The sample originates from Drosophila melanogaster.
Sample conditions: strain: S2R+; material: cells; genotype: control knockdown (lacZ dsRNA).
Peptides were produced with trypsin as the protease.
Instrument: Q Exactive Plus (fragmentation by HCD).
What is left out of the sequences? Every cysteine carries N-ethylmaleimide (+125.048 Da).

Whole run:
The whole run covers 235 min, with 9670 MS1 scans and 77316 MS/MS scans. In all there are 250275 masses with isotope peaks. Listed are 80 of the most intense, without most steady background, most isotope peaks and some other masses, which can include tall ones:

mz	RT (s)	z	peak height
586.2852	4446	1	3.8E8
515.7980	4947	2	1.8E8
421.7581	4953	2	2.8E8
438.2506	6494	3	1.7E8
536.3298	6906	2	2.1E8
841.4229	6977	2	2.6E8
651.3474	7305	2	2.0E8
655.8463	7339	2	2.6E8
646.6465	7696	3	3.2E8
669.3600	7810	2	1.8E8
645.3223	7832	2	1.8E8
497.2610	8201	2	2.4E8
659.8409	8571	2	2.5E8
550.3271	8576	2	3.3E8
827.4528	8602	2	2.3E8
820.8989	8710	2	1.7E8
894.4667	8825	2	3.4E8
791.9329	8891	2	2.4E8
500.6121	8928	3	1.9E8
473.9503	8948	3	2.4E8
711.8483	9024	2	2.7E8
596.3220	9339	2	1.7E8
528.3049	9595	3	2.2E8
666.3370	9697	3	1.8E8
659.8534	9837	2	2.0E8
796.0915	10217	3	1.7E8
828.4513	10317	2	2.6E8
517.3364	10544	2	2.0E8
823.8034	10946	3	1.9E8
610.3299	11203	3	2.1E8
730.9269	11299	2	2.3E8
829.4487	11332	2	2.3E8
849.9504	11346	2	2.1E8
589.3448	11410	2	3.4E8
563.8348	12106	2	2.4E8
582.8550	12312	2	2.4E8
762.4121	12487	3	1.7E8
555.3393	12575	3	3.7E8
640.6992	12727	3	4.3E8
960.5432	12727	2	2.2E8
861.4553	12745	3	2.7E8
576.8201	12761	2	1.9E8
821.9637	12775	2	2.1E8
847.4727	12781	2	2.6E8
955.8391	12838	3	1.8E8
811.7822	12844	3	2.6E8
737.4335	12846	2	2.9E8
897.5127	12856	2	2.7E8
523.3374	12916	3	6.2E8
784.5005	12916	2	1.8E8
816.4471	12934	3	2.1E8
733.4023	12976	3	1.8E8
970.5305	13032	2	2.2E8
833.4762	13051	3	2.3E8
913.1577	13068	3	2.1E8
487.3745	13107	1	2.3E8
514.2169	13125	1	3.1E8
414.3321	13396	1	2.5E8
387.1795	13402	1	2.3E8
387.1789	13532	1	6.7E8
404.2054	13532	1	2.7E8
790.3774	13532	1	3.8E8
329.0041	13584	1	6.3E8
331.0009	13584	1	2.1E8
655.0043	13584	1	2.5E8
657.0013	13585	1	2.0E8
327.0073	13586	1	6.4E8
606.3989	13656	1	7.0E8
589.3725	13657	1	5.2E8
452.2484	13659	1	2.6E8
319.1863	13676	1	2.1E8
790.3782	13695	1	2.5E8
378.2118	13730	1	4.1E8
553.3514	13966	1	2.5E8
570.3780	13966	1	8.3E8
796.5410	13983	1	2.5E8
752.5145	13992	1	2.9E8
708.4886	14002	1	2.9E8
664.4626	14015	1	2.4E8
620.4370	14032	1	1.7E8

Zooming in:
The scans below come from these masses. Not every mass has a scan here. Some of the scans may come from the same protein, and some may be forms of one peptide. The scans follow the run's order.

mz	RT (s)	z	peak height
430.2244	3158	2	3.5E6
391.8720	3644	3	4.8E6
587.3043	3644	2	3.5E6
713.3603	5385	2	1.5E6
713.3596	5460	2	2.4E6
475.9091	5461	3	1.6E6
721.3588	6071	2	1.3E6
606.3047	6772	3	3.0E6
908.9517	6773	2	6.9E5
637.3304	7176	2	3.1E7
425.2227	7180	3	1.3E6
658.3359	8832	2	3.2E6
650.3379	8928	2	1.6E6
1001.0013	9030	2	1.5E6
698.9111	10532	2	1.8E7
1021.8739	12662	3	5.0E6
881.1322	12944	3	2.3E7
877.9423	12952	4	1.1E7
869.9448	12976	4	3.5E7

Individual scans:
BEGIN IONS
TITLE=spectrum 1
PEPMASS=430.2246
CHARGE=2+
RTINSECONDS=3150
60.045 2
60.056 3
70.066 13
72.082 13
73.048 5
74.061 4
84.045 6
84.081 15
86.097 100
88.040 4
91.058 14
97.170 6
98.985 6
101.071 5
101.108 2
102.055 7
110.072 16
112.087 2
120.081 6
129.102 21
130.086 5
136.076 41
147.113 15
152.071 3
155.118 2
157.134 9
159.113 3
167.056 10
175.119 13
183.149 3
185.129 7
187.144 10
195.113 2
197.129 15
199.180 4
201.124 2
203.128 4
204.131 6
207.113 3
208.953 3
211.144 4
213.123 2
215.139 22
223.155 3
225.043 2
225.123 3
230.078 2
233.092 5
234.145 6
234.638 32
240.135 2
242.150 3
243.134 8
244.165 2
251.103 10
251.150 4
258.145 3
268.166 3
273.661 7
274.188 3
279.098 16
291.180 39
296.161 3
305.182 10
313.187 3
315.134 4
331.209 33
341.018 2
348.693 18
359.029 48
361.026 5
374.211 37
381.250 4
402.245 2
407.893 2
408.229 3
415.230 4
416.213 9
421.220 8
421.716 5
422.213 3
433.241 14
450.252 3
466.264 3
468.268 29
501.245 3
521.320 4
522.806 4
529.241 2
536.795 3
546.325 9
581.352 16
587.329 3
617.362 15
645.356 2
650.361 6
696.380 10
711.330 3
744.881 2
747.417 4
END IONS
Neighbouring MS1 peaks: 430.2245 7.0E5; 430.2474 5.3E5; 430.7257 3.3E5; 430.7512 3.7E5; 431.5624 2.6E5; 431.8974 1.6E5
Annotation: 86.10: immonium L/I, 136.08: immonium Y, 291.18: y5^2+, 331.21: y3, 234.64: y4^2+, 468.27: y4, 348.69: y6^2+, 581.35: y5, 110.07: immonium H, 279.10: b2, 72.08: immonium V, 175.12: y1, 696.38: y6, 251.10: a2, 421.22: p-H2O^2+, 421.72: p-NH3^2+, 88.04: immonium D, 251.15: internal-LH, 274.19: y2, 223.16: internal-LH-CO, 501.25: a4, 529.24: b4, 112.09: immonium R-NH3
Sequence: YDLHGVR (secure, 99%)
From: Protein clueless (clu, A1ZAB5)
Probable co-eluting peptide: ELAIQASK (2+, m/z 430.25): 147.11: y1, 234.15: y2, 243.13: b2, 305.18: y3, 433.24: y4, 546.33: y5, 617.36: y6

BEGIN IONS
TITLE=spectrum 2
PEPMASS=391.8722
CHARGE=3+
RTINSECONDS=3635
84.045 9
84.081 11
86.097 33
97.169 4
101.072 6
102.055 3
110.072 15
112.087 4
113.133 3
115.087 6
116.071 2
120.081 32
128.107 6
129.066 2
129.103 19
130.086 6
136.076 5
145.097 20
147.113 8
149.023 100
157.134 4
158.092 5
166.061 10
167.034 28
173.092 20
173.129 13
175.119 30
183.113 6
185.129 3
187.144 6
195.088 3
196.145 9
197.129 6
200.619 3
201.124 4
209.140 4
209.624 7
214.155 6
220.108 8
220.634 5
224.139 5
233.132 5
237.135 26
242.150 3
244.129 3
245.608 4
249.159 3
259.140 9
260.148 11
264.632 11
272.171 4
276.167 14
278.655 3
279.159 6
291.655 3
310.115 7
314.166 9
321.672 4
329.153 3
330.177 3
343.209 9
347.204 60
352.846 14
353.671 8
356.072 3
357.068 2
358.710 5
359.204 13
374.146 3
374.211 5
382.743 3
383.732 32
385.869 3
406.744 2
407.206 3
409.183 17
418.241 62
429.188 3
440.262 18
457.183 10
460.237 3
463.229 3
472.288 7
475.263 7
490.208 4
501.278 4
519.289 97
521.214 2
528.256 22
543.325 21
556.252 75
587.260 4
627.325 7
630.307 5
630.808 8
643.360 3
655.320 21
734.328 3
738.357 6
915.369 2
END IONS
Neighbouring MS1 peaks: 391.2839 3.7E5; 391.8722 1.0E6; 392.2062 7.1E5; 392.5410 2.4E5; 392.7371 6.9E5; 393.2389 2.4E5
Annotation: 519.29: y5, 556.25: b5, 418.24: y4, 347.20: y3, 120.08: immonium F, 175.12: y1, 237.14: b2, 528.26: a5, 655.32: b6, 173.09: internal-TA, 145.10: internal-TA-CO, 409.18: b4, 110.07: immonium H, 276.17: y2, 173.13: internal-VT-CO, 260.15: y5^2+, 457.18: internal-HGDF, 259.14: y2-NH3, 627.33: a6, 209.62: y4^2+, 310.12: internal-HGD, 183.11: internal-VT-H2O, 738.36: b7-H2O, 374.21: y7-H2O^2+, 158.09: y1-NH3, 209.14: a2, 201.12: internal-VT, 112.09: immonium R-NH3, 501.28: y5-H2O, 244.13: internal-TAA, 330.18: y3-NH3, 385.87: p-H2O^3+, 460.24: y9-H2O^2+, 200.62: y4-H2O^2+, 195.09: internal-HG
Sequence: VHGDFVTAATR (secure, 99%)
From: Protein clueless (clu, A1ZAB5)

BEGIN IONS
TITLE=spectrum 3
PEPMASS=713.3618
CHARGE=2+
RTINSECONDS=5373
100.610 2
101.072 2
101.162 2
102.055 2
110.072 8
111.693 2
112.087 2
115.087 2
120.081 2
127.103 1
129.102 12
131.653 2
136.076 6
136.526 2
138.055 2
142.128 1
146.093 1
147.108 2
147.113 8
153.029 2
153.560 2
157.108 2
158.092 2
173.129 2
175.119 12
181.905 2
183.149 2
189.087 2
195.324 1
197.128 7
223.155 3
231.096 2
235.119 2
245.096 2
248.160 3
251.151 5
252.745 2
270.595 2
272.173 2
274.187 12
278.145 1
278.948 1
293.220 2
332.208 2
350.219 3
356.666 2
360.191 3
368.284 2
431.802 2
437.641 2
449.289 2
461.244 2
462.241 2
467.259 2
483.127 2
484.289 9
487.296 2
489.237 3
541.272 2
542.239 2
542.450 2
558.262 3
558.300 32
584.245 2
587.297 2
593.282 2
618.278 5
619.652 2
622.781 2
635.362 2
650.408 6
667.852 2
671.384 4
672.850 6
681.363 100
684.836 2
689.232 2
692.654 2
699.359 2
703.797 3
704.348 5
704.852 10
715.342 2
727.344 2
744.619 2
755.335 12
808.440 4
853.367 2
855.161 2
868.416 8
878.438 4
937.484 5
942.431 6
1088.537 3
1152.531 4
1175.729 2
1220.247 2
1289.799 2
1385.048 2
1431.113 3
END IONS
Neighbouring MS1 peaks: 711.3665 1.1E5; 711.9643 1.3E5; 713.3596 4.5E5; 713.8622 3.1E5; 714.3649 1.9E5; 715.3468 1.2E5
Annotation: 558.30: y5, 175.12: y1, 755.34: b6, 704.85: p-NH3^2+, 868.42: b7, 110.07: immonium H, 197.13: b2, 136.08: immonium Y, 704.35: p-H2O^2+, 618.28: b5, 937.48: y8, 808.44: y7, 671.38: y6, 489.24: b4, 360.19: b3, 112.09: immonium R-NH3, 541.27: y5-NH3, 727.34: a6, 461.24: y4, 157.11: y1-H2O, 102.06: immonium E, 101.07: immonium Q, 158.09: y1-NH3
Sequence: (+26)-LGYEEHIPGQTR (probable, 85%); alternatively something unlisted (outside chance, 15%)
From: Protein clueless (clu, A1ZAB5)

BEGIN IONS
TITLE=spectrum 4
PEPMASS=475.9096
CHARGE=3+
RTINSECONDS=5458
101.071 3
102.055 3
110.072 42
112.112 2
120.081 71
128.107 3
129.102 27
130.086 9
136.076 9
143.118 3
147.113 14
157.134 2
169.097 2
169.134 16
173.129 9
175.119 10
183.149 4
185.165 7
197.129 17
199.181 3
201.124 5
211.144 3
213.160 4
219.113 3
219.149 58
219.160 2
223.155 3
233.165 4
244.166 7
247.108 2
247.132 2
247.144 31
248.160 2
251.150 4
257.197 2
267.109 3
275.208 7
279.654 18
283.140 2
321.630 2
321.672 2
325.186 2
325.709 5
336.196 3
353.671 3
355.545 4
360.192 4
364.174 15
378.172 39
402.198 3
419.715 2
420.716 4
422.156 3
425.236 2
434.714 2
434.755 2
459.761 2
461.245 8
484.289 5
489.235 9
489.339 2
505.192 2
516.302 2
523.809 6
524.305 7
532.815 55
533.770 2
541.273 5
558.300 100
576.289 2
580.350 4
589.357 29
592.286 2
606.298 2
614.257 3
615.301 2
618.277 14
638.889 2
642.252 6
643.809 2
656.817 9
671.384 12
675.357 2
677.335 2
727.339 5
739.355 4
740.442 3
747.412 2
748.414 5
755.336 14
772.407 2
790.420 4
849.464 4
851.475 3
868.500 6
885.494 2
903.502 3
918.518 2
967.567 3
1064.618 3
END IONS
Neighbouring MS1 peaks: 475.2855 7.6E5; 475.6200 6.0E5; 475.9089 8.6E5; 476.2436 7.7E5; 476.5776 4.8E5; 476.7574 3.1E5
Same neutral mass as scan 3, in a different charge state. The peaks in common include scan 3's b3, b4, b5, b6, y1, y4, y5 and y6.
Annotation: 558.30: y5, 110.07: immonium H, 378.17: b6^2+, 279.65: y5^2+, 197.13: b2, 169.13: a2, 755.34: b6, 618.28: b5, 671.38: y6, 175.12: y1, 489.24: b4, 136.08: immonium Y, 461.25: y4, 727.34: a6, 541.27: y5-NH3, 360.19: b3, 422.16: internal-YEE, 336.20: y6^2+, 102.06: immonium E, 101.07: immonium Q, 615.30: y10^2+, 112.11: a1, 283.14: internal-PGQ, 533.77: y9^2+, 643.81: y11^2+, 606.30: y10-H2O^2+, 434.71: b7^2+
Sequence: (+26)-LGYEEHIPGQTR (probable, 85%); alternatively something unlisted (outside chance, 15%)
From: Protein clueless (clu, A1ZAB5)

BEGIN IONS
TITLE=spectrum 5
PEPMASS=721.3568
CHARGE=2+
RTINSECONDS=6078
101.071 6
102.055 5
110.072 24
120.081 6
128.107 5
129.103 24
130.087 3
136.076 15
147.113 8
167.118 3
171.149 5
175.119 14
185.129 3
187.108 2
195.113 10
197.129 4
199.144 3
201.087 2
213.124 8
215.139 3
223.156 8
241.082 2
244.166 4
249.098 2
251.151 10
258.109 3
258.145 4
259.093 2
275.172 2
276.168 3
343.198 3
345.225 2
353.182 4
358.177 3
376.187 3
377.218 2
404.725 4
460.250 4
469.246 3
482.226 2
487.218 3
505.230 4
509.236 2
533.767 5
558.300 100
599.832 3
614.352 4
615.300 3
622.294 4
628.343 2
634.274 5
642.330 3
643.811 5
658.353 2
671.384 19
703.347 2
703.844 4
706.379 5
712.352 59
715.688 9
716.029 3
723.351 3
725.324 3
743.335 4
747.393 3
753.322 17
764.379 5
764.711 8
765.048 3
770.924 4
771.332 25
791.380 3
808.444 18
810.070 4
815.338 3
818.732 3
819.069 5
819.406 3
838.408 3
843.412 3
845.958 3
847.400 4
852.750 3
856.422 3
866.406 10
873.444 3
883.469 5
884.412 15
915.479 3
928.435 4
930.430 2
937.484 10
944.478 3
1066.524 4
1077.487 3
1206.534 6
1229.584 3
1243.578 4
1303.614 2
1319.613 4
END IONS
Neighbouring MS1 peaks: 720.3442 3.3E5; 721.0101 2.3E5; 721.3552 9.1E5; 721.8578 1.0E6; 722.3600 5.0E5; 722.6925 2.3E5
Compared with scan 3, the neutral mass is about 15.99 Da heavier. Shared peaks include scan 3's y1, y5, y6, y7 and y8. Moved by the same mass: scan 3's b2 to 213.12, b3 to 376.19, b4 to 505.23, b5 to 634.27, b6 to 771.33.
Annotation: 558.30: y5, 712.35: p-H2O^2+, 771.33: b6, 110.07: immonium H, 671.38: y6, 808.44: y7, 753.32: b6-H2O, 136.08: immonium Y, 884.41: b7, 175.12: y1, 866.41: b7-H2O, 937.48: y8, 195.11: b2-H2O, 251.15: internal-HI, 213.12: b2, 223.16: internal-HI-CO, 101.07: immonium Q, 643.81: y11^2+, 102.06: immonium E, 634.27: b5, 128.11: a1, 533.77: y9^2+, 743.34: a6, 505.23: b4, 404.73: y7^2+, 1066.52: y9, 469.25: y8^2+, 376.19: b3, 1229.58: y10, 856.42: a7, 487.22: b4-H2O, 185.13: a2, 615.30: y10^2+, 358.18: b3-H2O, 276.17: y2, 259.09: internal-EE, 509.24: internal-EEHI, 241.08: internal-EE-H2O
Sequence: (ac)-LGYEEHIPGQTR (probable, 85%); alternatively something unlisted (outside chance, 15%)
From: Protein clueless (clu, A1ZAB5)

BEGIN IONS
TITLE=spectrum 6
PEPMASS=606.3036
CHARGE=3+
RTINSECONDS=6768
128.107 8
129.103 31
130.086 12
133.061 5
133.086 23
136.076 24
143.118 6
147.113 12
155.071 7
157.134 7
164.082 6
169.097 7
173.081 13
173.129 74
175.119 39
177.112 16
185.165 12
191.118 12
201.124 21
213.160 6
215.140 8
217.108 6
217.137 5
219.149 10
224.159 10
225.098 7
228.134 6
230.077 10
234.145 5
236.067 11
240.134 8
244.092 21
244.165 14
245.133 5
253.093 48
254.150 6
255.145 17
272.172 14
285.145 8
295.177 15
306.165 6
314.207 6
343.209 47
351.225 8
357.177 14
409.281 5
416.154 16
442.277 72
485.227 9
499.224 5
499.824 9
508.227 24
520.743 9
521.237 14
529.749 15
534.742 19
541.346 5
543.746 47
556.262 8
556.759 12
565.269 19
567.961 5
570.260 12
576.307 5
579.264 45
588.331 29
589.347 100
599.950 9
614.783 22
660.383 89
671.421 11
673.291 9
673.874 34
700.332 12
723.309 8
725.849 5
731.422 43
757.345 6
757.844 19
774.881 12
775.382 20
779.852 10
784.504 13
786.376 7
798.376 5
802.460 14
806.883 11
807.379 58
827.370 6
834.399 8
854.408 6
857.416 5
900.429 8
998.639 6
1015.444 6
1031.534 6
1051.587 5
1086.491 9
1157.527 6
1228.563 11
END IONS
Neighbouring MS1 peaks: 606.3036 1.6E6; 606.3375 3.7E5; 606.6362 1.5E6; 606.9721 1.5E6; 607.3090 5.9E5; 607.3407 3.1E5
Annotation: 589.35: y5, 660.38: y6, 442.28: y4, 253.09: b2, 543.75: b10^2+, 343.21: y3, 579.26: b11^2+, 731.42: y7, 175.12: y1, 136.08: immonium Y, 508.23: b9^2+, 614.78: b12^2+, 244.09: internal-GDA, 534.74: b10-H2O^2+, 255.15: y2-NH3, 416.15: b3, 295.18: y5^2+, 802.46: y8, 357.18: internal-ELGG, 272.17: y2, 570.26: b11-H2O^2+, 1228.56: b12, 230.08: internal-GGD, 1086.49: b10, 673.29: b5, 900.43: b8, 786.38: b6, 169.10: internal-AP, 225.10: a2, 1031.53: y11, 1015.44: b9, 1157.53: b11, 228.13: internal-LGG, 499.22: b9-H2O^2+, 567.96: y16^3+
Sequence: DHYKELGGDAAAFVAPR (secure, 99%)
From: Protein clueless (clu, A1ZAB5)

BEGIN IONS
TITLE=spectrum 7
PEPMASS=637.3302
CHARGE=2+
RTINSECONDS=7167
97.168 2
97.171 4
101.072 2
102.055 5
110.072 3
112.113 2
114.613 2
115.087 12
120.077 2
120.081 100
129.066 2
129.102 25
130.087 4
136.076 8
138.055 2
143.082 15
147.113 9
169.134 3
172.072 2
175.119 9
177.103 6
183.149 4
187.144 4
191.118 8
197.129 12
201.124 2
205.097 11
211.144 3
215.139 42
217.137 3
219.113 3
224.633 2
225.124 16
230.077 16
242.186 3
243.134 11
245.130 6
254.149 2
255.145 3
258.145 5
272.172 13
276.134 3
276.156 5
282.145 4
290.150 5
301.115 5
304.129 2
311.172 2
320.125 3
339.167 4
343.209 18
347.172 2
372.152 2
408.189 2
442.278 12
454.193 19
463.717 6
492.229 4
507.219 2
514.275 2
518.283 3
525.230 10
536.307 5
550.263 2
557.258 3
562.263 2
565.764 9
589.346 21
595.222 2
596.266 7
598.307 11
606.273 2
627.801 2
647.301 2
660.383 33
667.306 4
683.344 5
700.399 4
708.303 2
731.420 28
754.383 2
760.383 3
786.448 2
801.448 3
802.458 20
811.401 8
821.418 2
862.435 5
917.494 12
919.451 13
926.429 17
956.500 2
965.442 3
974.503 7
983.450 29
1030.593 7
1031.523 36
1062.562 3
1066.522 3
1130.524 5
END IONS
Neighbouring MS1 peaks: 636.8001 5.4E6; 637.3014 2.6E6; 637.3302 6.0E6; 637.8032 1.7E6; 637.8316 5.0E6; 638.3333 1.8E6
Against scan 6, the neutral mass is about 543.24 Da lighter. Recurring here: that scan's y2, y3, y4, y5, y6, y7, y8 and y11. Moved by the same mass: that scan's b6 to 243.13 (b2 here).
Annotation: 120.08: immonium F, 215.14: a2, 1031.52: y11, 660.38: y6, 731.42: y7, 589.35: y5, 802.46: y8, 454.19: b5-H2O, 343.21: y3, 225.12: b2-H2O, 230.08: internal-GGD, 143.08: internal-AA, 272.17: y2, 115.09: internal-AA-CO, 442.28: y4, 243.13: b2, 525.23: b6-H2O, 175.12: y1, 191.12: internal-AF-CO, 974.50: y10, 596.27: b7-H2O, 301.12: internal-GGDA, 290.15: internal-AAF, 102.06: a1, 282.15: b3-H2O, 667.31: b8-H2O, 339.17: b4-H2O, 255.15: y2-NH3, 219.11: internal-AF, 956.50: y10-H2O
Sequence: ELGGDAAAFVAPR (secure, 99%)
From: Protein clueless (clu, A1ZAB5)

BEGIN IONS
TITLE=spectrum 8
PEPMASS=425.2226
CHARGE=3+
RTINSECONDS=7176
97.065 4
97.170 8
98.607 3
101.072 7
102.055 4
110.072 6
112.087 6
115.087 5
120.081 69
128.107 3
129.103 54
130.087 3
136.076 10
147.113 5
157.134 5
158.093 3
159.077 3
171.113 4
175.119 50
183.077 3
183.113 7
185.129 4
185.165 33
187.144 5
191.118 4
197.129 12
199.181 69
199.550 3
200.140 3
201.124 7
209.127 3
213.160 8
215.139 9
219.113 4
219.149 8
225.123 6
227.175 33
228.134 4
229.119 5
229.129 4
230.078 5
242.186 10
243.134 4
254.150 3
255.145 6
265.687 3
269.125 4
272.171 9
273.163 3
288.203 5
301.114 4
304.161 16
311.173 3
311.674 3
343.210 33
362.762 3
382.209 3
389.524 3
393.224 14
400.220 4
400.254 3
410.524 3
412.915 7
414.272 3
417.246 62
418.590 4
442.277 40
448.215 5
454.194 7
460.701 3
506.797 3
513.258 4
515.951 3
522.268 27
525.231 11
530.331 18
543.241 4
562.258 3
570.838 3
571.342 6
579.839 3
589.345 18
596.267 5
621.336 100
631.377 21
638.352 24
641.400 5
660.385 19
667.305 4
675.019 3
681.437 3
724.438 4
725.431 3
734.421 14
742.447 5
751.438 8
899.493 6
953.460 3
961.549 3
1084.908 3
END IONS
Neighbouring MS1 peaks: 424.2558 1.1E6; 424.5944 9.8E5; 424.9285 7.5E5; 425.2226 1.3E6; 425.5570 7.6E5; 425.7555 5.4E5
Same neutral mass as scan 7, at another charge and at about the same time. The peaks in common include that scan's b2, y1, y2, y3, y4, y5 and y6.
Annotation: 120.08: immonium F, 175.12: y1, 442.28: y4, 343.21: y3, 660.39: y6, 589.35: y5, 525.23: b6-H2O, 272.17: y2, 215.14: a2, 454.19: b5-H2O, 225.12: b2-H2O, 112.09: immonium R-NH3, 255.15: y2-NH3, 596.27: b7-H2O, 230.08: internal-GGD, 301.11: internal-GGDA, 543.24: b6, 102.06: a1, 667.31: b8-H2O, 228.13: internal-LGG, 243.13: b2, 382.21: y12^3+, 158.09: y1-NH3
Sequence: ELGGDAAAFVAPR (secure, 99%)
From: Protein clueless (clu, A1ZAB5)

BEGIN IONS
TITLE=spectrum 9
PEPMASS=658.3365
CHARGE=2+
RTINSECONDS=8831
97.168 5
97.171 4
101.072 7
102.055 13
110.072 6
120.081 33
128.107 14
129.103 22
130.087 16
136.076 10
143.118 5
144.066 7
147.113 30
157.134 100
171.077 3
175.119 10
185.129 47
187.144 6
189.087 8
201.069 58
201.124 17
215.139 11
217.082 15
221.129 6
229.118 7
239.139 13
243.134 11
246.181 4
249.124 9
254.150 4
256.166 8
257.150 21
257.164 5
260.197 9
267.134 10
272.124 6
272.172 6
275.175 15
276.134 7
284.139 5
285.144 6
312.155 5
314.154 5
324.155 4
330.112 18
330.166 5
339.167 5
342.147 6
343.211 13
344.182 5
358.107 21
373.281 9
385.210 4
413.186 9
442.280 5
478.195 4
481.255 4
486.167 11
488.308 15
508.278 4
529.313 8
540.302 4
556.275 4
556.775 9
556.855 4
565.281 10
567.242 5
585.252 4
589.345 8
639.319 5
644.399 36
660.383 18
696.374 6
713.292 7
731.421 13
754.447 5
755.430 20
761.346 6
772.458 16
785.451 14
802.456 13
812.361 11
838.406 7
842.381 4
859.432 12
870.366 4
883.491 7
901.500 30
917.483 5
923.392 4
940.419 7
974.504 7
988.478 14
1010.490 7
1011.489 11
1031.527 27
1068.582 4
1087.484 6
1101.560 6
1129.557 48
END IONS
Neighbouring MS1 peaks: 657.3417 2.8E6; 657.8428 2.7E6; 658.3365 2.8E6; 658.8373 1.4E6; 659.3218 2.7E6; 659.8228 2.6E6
Compared with scan 8, the neutral mass is about 42.01 Da heavier. Recurring here: scan 8's y1, y2, y3, y4, y5 and y6. Shifted by that mass: that scan's b2 to 285.14, b6 to 585.25.
Annotation: 120.08: immonium F, 1031.53: y11, 257.15: a2, 660.38: y6, 731.42: y7, 343.21: y3, 102.06: immonium E, 802.46: y8, 175.12: y1, 267.13: b2-H2O, 589.35: y5, 144.07: a1, 974.50: y10, 272.17: y2, 285.14: b2, 567.24: b6-H2O, 917.48: y9, 442.28: y4, 585.25: b6, 324.16: b3-H2O
Sequence: (ac)-ELGGDAAAFVAPR (uncertain, 60%); alternatively something unlisted (uncertain, 40%)
From: Protein clueless (clu, A1ZAB5), if the peptide is right

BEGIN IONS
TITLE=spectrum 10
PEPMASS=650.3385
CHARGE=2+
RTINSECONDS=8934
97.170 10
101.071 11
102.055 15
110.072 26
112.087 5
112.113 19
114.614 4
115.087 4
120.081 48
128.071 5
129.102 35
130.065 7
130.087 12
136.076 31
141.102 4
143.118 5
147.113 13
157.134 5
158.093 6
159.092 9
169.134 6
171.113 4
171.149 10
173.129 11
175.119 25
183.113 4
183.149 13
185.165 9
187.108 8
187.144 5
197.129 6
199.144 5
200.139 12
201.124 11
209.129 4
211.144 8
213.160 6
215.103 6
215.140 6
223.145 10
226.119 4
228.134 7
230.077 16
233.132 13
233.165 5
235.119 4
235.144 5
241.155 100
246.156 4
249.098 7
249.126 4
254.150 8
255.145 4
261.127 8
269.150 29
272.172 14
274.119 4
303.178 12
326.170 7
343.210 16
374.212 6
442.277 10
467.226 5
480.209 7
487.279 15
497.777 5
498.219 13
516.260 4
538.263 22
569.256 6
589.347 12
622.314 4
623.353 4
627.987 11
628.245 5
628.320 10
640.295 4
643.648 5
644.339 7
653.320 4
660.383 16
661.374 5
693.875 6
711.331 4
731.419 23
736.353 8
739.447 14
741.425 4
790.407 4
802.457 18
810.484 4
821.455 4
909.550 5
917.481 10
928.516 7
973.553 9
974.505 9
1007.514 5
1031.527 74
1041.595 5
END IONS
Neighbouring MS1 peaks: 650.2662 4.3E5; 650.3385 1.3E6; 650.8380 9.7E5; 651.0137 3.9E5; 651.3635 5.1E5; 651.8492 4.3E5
Relative to scan 8, this peptide measures about 26.02 Da heavier. Shared peaks include that scan's y1, y2, y3, y4, y5 and y6. Moved by the same mass: scan 8's b2 to 269.15, b6 to 569.26.
Annotation: 241.16: a2, 1031.53: y11, 120.08: immonium F, 269.15: b2, 175.12: y1, 731.42: y7, 802.46: y8, 230.08: internal-GGD, 660.38: y6, 343.21: y3, 102.06: immonium E, 272.17: y2, 498.22: b5, 589.35: y5, 917.48: y9, 442.28: y4, 974.51: y10, 326.17: b3, 228.13: internal-LGG, 480.21: b5-H2O, 158.09: y1-NH3, 569.26: b6, 128.07: a1, 143.12: internal-LG-CO, 112.09: immonium R-NH3, 640.30: b7, 171.11: internal-LG, 255.15: y2-NH3, 711.33: b8
Sequence: (+26)-ELGGDAAAFVAPR (probable, 85%); alternatively something unlisted (outside chance, 15%)
From: Protein clueless (clu, A1ZAB5)

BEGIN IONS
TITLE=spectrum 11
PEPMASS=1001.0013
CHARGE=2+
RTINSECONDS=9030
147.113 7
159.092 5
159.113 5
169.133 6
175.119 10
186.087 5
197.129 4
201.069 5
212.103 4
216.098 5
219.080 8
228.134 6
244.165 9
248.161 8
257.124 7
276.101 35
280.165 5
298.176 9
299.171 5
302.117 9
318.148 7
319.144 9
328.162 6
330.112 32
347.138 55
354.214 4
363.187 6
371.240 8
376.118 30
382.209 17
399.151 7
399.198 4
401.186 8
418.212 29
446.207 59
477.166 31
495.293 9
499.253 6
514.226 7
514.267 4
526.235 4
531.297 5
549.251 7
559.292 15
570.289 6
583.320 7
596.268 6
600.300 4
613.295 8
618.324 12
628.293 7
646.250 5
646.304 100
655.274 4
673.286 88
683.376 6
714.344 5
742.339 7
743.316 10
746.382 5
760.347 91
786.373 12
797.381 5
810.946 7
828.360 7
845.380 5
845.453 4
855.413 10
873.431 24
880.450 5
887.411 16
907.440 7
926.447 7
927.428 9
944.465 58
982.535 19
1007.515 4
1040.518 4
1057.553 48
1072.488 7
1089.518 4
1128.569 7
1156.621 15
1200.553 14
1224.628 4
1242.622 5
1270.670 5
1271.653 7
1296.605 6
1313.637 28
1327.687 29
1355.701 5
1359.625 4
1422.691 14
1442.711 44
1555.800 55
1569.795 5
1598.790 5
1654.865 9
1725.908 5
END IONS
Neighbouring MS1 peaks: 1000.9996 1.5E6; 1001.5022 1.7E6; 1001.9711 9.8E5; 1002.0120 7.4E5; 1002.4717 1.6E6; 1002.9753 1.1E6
Annotation: 646.30: y6, 760.35: y7, 446.21: b5, 347.14: b4, 1555.80: y15, 1442.71: y14, 276.10: b3, 1327.69: y13, 418.21: a5, 873.43: y8, 382.21: b5-CH4SO, 559.29: b6, 1156.62: y11, 743.32: y7-NH3, 855.41: y8-H2O, 1654.87: y16, 927.43: b10-NH3, 319.14: a4, 495.29: b6-CH4SO, 219.08: internal-AM(ox), 248.16: y2, 742.34: y7-H2O, 628.29: y6-H2O, 147.11: y1, 1128.57: b12, 828.36: b9-NH3, 318.15: internal-M(ox)AV, 549.25: y5, 399.15: internal-PGED, 926.45: b10-H2O, 363.19: y3, 228.13: internal-IN, 845.38: b9, 531.30: a6, 1725.91: y17, 880.45: b10-CH4SO, 299.17: internal-AIN, 1355.70: b14, 1270.67: y12, 1040.52: b11-NH3, 212.10: b3-CH4SO, 1224.63: b13-NH3
Sequence: GAM(ox)AVIDGNVLAINPGEDTK (secure, 99%)
From: Protein clueless (clu, A1ZAB5)

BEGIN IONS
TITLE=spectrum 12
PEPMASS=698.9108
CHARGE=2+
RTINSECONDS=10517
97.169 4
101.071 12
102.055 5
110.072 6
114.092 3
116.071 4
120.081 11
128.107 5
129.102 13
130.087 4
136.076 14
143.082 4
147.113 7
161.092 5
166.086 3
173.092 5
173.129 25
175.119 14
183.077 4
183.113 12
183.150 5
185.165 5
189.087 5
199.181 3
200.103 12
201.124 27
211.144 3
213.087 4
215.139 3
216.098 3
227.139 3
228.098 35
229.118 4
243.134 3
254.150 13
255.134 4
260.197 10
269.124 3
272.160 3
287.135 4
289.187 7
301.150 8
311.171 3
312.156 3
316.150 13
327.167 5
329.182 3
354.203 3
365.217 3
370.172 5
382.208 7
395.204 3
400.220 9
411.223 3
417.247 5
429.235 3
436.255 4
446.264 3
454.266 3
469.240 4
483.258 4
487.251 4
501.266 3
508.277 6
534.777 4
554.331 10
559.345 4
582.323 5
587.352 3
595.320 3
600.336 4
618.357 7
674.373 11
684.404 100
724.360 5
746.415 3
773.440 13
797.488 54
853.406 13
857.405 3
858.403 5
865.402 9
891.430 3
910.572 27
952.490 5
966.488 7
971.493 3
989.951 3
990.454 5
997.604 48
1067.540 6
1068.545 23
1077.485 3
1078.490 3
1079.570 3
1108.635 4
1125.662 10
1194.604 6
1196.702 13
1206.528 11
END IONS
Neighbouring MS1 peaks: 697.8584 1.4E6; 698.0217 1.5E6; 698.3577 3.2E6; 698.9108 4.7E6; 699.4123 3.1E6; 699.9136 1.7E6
Annotation: 684.40: y6, 797.49: y7, 997.60: y9, 201.12: b2, 910.57: y8, 173.13: a2, 175.12: y1, 254.15: b3-H2O, 1196.70: y11, 101.07: immonium Q, 183.11: b2-H2O, 200.10: internal-AQ, 1125.66: y10, 554.33: y10-H2O^2+, 400.22: b4, 301.15: internal-TAQ, 382.21: b4-H2O, 582.32: b6-H2O, 183.15: internal-IP-CO, 102.06: immonium E, 417.25: y3, 173.09: internal-TA, 469.24: b5-H2O, 600.34: b6, 487.25: b5, 287.14: y2-NH3, 1108.64: y10-NH3, 329.18: internal-QSI, 587.35: y5, 215.14: internal-LE-CO, 211.14: internal-IP, 216.10: internal-QS, 272.16: b3, 243.13: internal-LE, 311.17: internal-QSI-H2O
Sequence: VTAQSIIPGILER (secure, 99%)
From: Protein clueless (clu, A1ZAB5)
Probable co-eluting peptide: STYIREDPDEIVDLADLK (3+, m/z 698.02): 147.11: y1, 189.09: b2, 260.20: y2, 446.26: y4, 559.35: y5, 674.37: y6, 773.44: y7, 865.40: b7, 1077.49: b9, 1206.53: b10

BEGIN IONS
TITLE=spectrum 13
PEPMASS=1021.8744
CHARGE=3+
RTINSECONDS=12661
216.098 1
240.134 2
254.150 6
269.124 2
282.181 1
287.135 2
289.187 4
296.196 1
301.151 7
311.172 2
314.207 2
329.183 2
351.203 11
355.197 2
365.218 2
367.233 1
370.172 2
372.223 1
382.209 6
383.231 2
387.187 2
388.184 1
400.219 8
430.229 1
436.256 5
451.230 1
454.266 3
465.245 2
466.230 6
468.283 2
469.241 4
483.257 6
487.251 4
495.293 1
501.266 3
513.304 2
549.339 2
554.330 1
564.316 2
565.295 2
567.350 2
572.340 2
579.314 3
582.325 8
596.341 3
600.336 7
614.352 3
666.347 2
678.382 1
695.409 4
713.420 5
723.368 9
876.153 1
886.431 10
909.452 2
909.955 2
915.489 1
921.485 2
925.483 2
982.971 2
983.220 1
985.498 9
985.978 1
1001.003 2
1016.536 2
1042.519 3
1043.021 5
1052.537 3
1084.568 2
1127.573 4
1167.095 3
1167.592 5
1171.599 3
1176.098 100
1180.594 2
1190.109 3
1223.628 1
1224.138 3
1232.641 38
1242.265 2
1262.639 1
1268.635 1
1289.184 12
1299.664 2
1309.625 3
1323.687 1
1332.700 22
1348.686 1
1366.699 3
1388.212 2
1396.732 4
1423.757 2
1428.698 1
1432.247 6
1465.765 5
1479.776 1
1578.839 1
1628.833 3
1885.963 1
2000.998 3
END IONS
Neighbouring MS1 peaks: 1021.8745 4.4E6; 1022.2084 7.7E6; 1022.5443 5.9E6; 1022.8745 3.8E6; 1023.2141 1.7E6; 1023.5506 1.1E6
Against scan 12, the neutral mass is about 1666.79 Da heavier. Recurring here: scan 12's b4, b5 and b6.
Annotation: 1176.10: y21^2+, 1232.64: y22^2+, 1332.70: y24^2+, 1289.18: y23^2+, 351.20: y3, 886.43: y8, 985.50: y9, 723.37: y7, 582.33: b6-H2O, 400.22: b4, 600.34: b6, 301.15: internal-TAQ, 254.15: b3-H2O, 1432.25: y26^2+, 382.21: b4-H2O, 466.23: y4, 1167.59: y21-NH3^2+, 1043.02: y18^2+ iso1, 713.42: b7, 695.41: b7-H2O, 487.25: b5, 1127.57: y20^2+, 469.24: b5-H2O, 1396.73: y25^2+, 1171.60: y11, 1042.52: y18^2+, 1224.14: y22-NH3^2+, 579.31: y5, 1167.10: y21-H2O^2+, 1299.66: y12, 269.12: internal-AQS-H2O, 572.34: a6, 287.14: internal-AQS, 666.35: y6, 314.21: internal-SII, 1084.57: y10, 1388.21: y25-NH3^2+, 329.18: internal-QSI, 311.17: internal-QSI-H2O, 216.10: internal-QS, 388.18: internal-TAQS, 1223.63: y22-H2O^2+, 372.22: a4, 1323.69: y24-H2O^2+, 1428.70: y13, 296.20: internal-SII-H2O, 1348.69: b25-NH3^2+, 985.98: y17^2+
Sequence: VTAQSIIPGILEREQEQSVVYGSIDFGK (secure, 99%)
From: Protein clueless (clu, A1ZAB5)

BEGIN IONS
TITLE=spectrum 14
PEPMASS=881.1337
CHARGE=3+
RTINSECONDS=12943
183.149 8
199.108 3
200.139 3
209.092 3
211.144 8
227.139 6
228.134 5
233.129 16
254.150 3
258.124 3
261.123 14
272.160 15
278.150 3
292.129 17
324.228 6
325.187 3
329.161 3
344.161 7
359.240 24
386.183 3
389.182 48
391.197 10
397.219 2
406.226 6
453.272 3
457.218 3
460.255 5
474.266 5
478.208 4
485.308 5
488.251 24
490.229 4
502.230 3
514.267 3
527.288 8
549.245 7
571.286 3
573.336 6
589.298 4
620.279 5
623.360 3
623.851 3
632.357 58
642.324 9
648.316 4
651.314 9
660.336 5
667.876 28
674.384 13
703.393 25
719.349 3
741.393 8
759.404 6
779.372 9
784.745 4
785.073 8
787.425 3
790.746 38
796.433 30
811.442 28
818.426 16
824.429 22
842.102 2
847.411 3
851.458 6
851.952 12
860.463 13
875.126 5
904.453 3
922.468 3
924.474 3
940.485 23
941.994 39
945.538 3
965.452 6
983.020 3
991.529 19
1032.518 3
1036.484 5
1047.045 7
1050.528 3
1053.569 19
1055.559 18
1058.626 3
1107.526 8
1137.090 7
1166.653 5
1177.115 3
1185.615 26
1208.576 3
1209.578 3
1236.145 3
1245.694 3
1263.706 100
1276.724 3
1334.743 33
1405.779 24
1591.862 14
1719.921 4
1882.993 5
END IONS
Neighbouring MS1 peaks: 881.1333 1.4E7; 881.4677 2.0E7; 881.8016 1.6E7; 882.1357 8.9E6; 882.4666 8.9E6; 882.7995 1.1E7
Annotation: 1263.71: y11, 632.36: y11^2+, 389.18: internal-PYQ, 941.99: y16^2+, 790.75: y20^3+, 1334.74: y12, 796.43: y14^2+, 667.88: y12^2+, 811.44: y7, 1185.62: y20^2+, 703.39: y13^2+, 1405.78: y13, 359.24: y3, 488.25: internal-PYQV, 940.49: y8, 824.43: y21^3+, 1053.57: y9, 991.53: y17^2+, 1055.56: y18^2+, 292.13: internal-YQ, 233.13: internal-PY-CO, 272.16: b3, 261.12: internal-PY, 1591.86: y14, 674.38: y6, 860.46: y15^2+, 851.95: y15-NH3^2+, 391.20: internal-YQV, 651.31: internal-PYQVY, 779.37: internal-PYQVYQ, 642.32: b6-H2O, 741.39: b7-H2O, 211.14: internal-PI, 183.15: internal-PI-CO, 527.29: y9^2+, 1047.05: y18-NH3^2+, 549.25: internal-YQWA, 1137.09: y19^2+, 851.46: y15-H2O^2+, 759.40: b7, 406.23: y7^2+, 324.23: internal-PIL, 573.34: y5, 474.27: y4, 228.13: internal-QV, 875.13: p-H2O^3+, 1882.99: y16, 660.34: b6, 1166.65: y10, 490.23: internal-TPYQ, 1719.92: y15, 478.21: internal-YQW, 904.45: b8-H2O, 254.15: b3-H2O, 1032.52: b9-H2O, 386.18: internal-QWA, 514.27: b5-H2O, 453.27: internal-PILE, 457.22: internal-QWAA, 258.12: internal-WA, 1236.15: y21^2+, 1050.53: b9, 922.47: b8, 329.16: internal-WAA, 200.14: internal-QV-CO, 1245.69: y11-H2O, 983.02: y17-NH3^2+, 787.43: y14-H2O^2+, 199.11: internal-TP, 397.22: y7-H2O^2+
Sequence: VATPYQVYQWAAPILEHTVDAIR (secure, 99%)
From: Protein clueless (clu, A1ZAB5)

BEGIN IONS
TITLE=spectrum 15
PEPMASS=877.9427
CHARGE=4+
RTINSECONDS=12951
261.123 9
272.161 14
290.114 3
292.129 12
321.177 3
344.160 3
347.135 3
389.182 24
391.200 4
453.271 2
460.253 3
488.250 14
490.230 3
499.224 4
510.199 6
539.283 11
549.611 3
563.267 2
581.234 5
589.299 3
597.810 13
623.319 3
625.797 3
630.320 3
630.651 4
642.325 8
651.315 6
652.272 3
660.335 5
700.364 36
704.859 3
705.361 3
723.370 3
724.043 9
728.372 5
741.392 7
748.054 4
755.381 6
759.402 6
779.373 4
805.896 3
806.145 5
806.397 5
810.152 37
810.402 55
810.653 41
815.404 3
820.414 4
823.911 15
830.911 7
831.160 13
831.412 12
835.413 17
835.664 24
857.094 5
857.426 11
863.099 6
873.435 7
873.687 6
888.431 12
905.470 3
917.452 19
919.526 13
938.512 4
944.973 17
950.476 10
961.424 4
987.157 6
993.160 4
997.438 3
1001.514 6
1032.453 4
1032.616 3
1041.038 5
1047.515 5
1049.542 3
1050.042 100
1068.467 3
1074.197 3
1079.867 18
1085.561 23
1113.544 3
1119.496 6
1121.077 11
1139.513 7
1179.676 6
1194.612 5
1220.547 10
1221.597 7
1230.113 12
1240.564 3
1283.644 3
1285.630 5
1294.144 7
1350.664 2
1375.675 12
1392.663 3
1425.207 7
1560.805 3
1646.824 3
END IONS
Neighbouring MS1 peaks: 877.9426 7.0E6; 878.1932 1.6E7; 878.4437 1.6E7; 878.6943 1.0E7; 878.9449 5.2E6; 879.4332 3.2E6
Relative to scan 14, the neutral mass is about 867.36 Da heavier. Recurring here: that scan's b3, b6 and b7. Moved by the same mass, divided by the ion's charge: that scan's y14^2+ to 1230.11 (y22^2+ here), y15^2+ to 1294.14 (y23^2+ here), y16^2+ to 1375.68 (y24^2+ here), y17^2+ to 1425.21 (y25^2+ here), y20^3+ to 1079.87 (y28^3+ here).
Annotation: 1050.04: y19^2+, 810.40: y28^4+ iso1, 810.65: y28^4+ iso2, 810.15: y28^4+, 700.36: y19^3+, 835.66: y29^4+ iso1, 389.18: internal-PYQ, 1085.56: y20^2+, 917.45: y24^3+, 1079.87: y28^3+, 944.97: y17^2+, 835.41: y29^4+, 823.91: y15^2+, 488.25: internal-PYQV, 272.16: b3, 597.81: y11^2+, 1375.68: y24^2+, 888.43: y16^2+, 1230.11: y22^2+, 292.13: internal-YQ, 539.28: y5, 1121.08: y21^2+, 950.48: y25^3+, 261.12: internal-PY, 724.04: y20^3+, 642.33: b6-H2O, 1294.14: y23^2+, 1221.60: y22-NH3^2+, 741.39: b7-H2O, 873.44: p-H2O^4+, 1425.21: y25^2+, 510.20: internal-YQW(diox), 755.38: y14^2+, 863.10: y23^3+, 873.69: p-NH3^4+, 1001.51: y18^2+, 759.40: b7, 651.32: internal-PYQVY, 1285.63: y23-NH3^2+, 1041.04: y19-H2O^2+, 660.34: b6, 1047.52: y27^3+, 1194.61: y11, 581.23: internal-YQW(diox)A, 779.37: internal-PYQVYQ, 993.16: y26^3+, 820.41: y22^3+, 630.65: y17^3+ iso1, 391.20: internal-YQV, 347.14: internal-QW(diox), 589.30: y11-NH3^2+, 705.36: y13^2+ iso1, 490.23: internal-TPYQ, 549.61: y15^3+, 704.86: y13^2+, 815.40: y15-NH3^2+, 1113.54: y29^3+, 630.32: y17^3+, 1392.66: b12-H2O, 290.11: internal-W(diox)A, 321.18: y3, 1646.82: y15, 453.27: internal-PILE
Sequence: VATPYQVYQW(diox)AAPILEHTVDAIRAEDAFSSK (probable, 90%)
From: Protein clueless (clu, A1ZAB5)

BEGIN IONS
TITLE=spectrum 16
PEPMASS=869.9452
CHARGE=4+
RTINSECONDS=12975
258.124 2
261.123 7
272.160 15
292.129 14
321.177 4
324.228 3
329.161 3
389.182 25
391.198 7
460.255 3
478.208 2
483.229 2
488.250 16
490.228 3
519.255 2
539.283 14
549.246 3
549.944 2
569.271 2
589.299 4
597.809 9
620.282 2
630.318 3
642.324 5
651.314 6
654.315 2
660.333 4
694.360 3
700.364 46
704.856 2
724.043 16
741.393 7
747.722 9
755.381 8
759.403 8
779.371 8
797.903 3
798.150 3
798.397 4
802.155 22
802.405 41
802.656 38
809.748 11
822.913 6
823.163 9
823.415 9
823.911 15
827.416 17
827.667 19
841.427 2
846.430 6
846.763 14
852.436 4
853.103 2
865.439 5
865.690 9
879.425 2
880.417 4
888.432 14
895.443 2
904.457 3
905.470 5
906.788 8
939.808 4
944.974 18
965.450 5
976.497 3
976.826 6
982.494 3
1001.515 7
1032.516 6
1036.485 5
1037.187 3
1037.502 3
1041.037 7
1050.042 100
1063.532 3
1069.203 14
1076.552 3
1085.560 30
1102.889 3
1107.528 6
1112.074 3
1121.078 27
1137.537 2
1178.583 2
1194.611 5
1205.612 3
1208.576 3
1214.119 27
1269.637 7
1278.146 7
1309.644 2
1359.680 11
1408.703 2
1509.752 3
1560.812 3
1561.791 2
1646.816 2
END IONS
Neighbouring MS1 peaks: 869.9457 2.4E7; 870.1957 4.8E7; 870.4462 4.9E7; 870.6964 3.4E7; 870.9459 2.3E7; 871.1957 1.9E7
Against scan 15, the neutral mass is about 31.99 Da lighter. Shared peaks include that scan's y17^2+, y17^3+, y18^2+, y19^2+, y19^3+, y20^2+, y20^3+ and y21^2+. Moved by the same mass, divided by the ion's charge: scan 15's y22^2+ to 1214.12, y22^3+ to 809.75, y23^2+ to 1278.15, y23^3+ to 852.44, y24^2+ to 1359.68.
Annotation: 1050.04: y19^2+, 700.36: y19^3+, 802.41: y28^4+ iso1, 802.66: y28^4+ iso2, 1085.56: y20^2+, 1214.12: y22^2+, 1121.08: y21^2+, 389.18: internal-PYQ, 802.16: y28^4+, 827.67: y29^4+ iso1, 944.97: y17^2+, 827.42: y29^4+, 488.25: internal-PYQV, 724.04: y20^3+, 823.91: y15^2+, 272.16: b3, 292.13: internal-YQ, 539.28: y5, 1069.20: y28^3+, 888.43: y16^2+, 1359.68: y24^2+, 809.75: y22^3+, 865.69: p-NH3^4+, 747.72: y21^3+, 597.81: y11^2+, 779.37: internal-PYQVYQ, 906.79: y24^3+, 759.40: b7, 755.38: y14^2+, 1001.52: y18^2+, 1041.04: y19-H2O^2+, 261.12: internal-PY, 1278.15: y23^2+, 391.20: internal-YQV, 1269.64: y23-NH3^2+, 741.39: b7-H2O, 1032.52: b9-H2O, 651.31: internal-PYQVY, 642.32: b6-H2O, 865.44: p-H2O^4+, 1194.61: y11, 321.18: y3, 939.81: y25^3+, 852.44: y23^3+, 660.33: b6, 589.30: y11-NH3^2+, 329.16: internal-WAA, 982.49: y26^3+, 490.23: internal-TPYQ, 904.46: b8-H2O, 630.32: y17^3+, 1102.89: y29^3+, 1205.61: y22-NH3^2+, 1076.55: y20-H2O^2+, 549.25: internal-YQWA, 1112.07: y21-H2O^2+, 324.23: internal-PIL, 1509.75: y14, 704.86: y13^2+, 519.26: internal-QVYQ, 1309.64: y12, 258.12: internal-WA, 654.32: y6, 478.21: internal-YQW, 1646.82: y15, 879.43: y16-H2O^2+, 1408.70: y13
Sequence: VATPYQVYQWAAPILEHTVDAIRAEDAFSSK (secure, 99%)
From: Protein clueless (clu, A1ZAB5)

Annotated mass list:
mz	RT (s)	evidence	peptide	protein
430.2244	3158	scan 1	YDLHGVR	clu
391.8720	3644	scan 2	VHGDFVTAATR	clu
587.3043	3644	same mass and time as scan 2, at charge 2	VHGDFVTAATR	clu
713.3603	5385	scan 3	(+26)-LGYEEHIPGQTR	clu
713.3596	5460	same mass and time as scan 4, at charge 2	(+26)-LGYEEHIPGQTR	clu
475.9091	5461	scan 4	(+26)-LGYEEHIPGQTR	clu
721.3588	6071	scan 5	(ac)-LGYEEHIPGQTR	clu
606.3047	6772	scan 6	DHYKELGGDAAAFVAPR	clu
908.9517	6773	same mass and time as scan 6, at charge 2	DHYKELGGDAAAFVAPR	clu
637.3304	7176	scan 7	ELGGDAAAFVAPR	clu
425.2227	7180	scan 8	ELGGDAAAFVAPR	clu
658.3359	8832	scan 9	(ac)-ELGGDAAAFVAPR (uncertain)	clu, if the peptide is right
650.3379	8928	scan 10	(+26)-ELGGDAAAFVAPR	clu
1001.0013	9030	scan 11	GAM(ox)AVIDGNVLAINPGEDTK	clu
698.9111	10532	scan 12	VTAQSIIPGILER	clu
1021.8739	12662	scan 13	VTAQSIIPGILEREQEQSVVYGSIDFGK	clu
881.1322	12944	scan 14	VATPYQVYQWAAPILEHTVDAIR	clu
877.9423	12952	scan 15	VATPYQVYQW(diox)AAPILEHTVDAIRAEDAFSSK	clu
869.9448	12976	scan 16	VATPYQVYQWAAPILEHTVDAIRAEDAFSSK	clu

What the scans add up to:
- Scans 1, 2, 3, 4, 5, 6, 7, 8, 10, 11, 12, 13, 14, 15 and 16: 10 peptides of Protein clueless (clu, A1ZAB5). These scans cover residues 402-444, 474-504, 523-546 and 571-598 of its 1448 residues. Scan 9 may belong here too.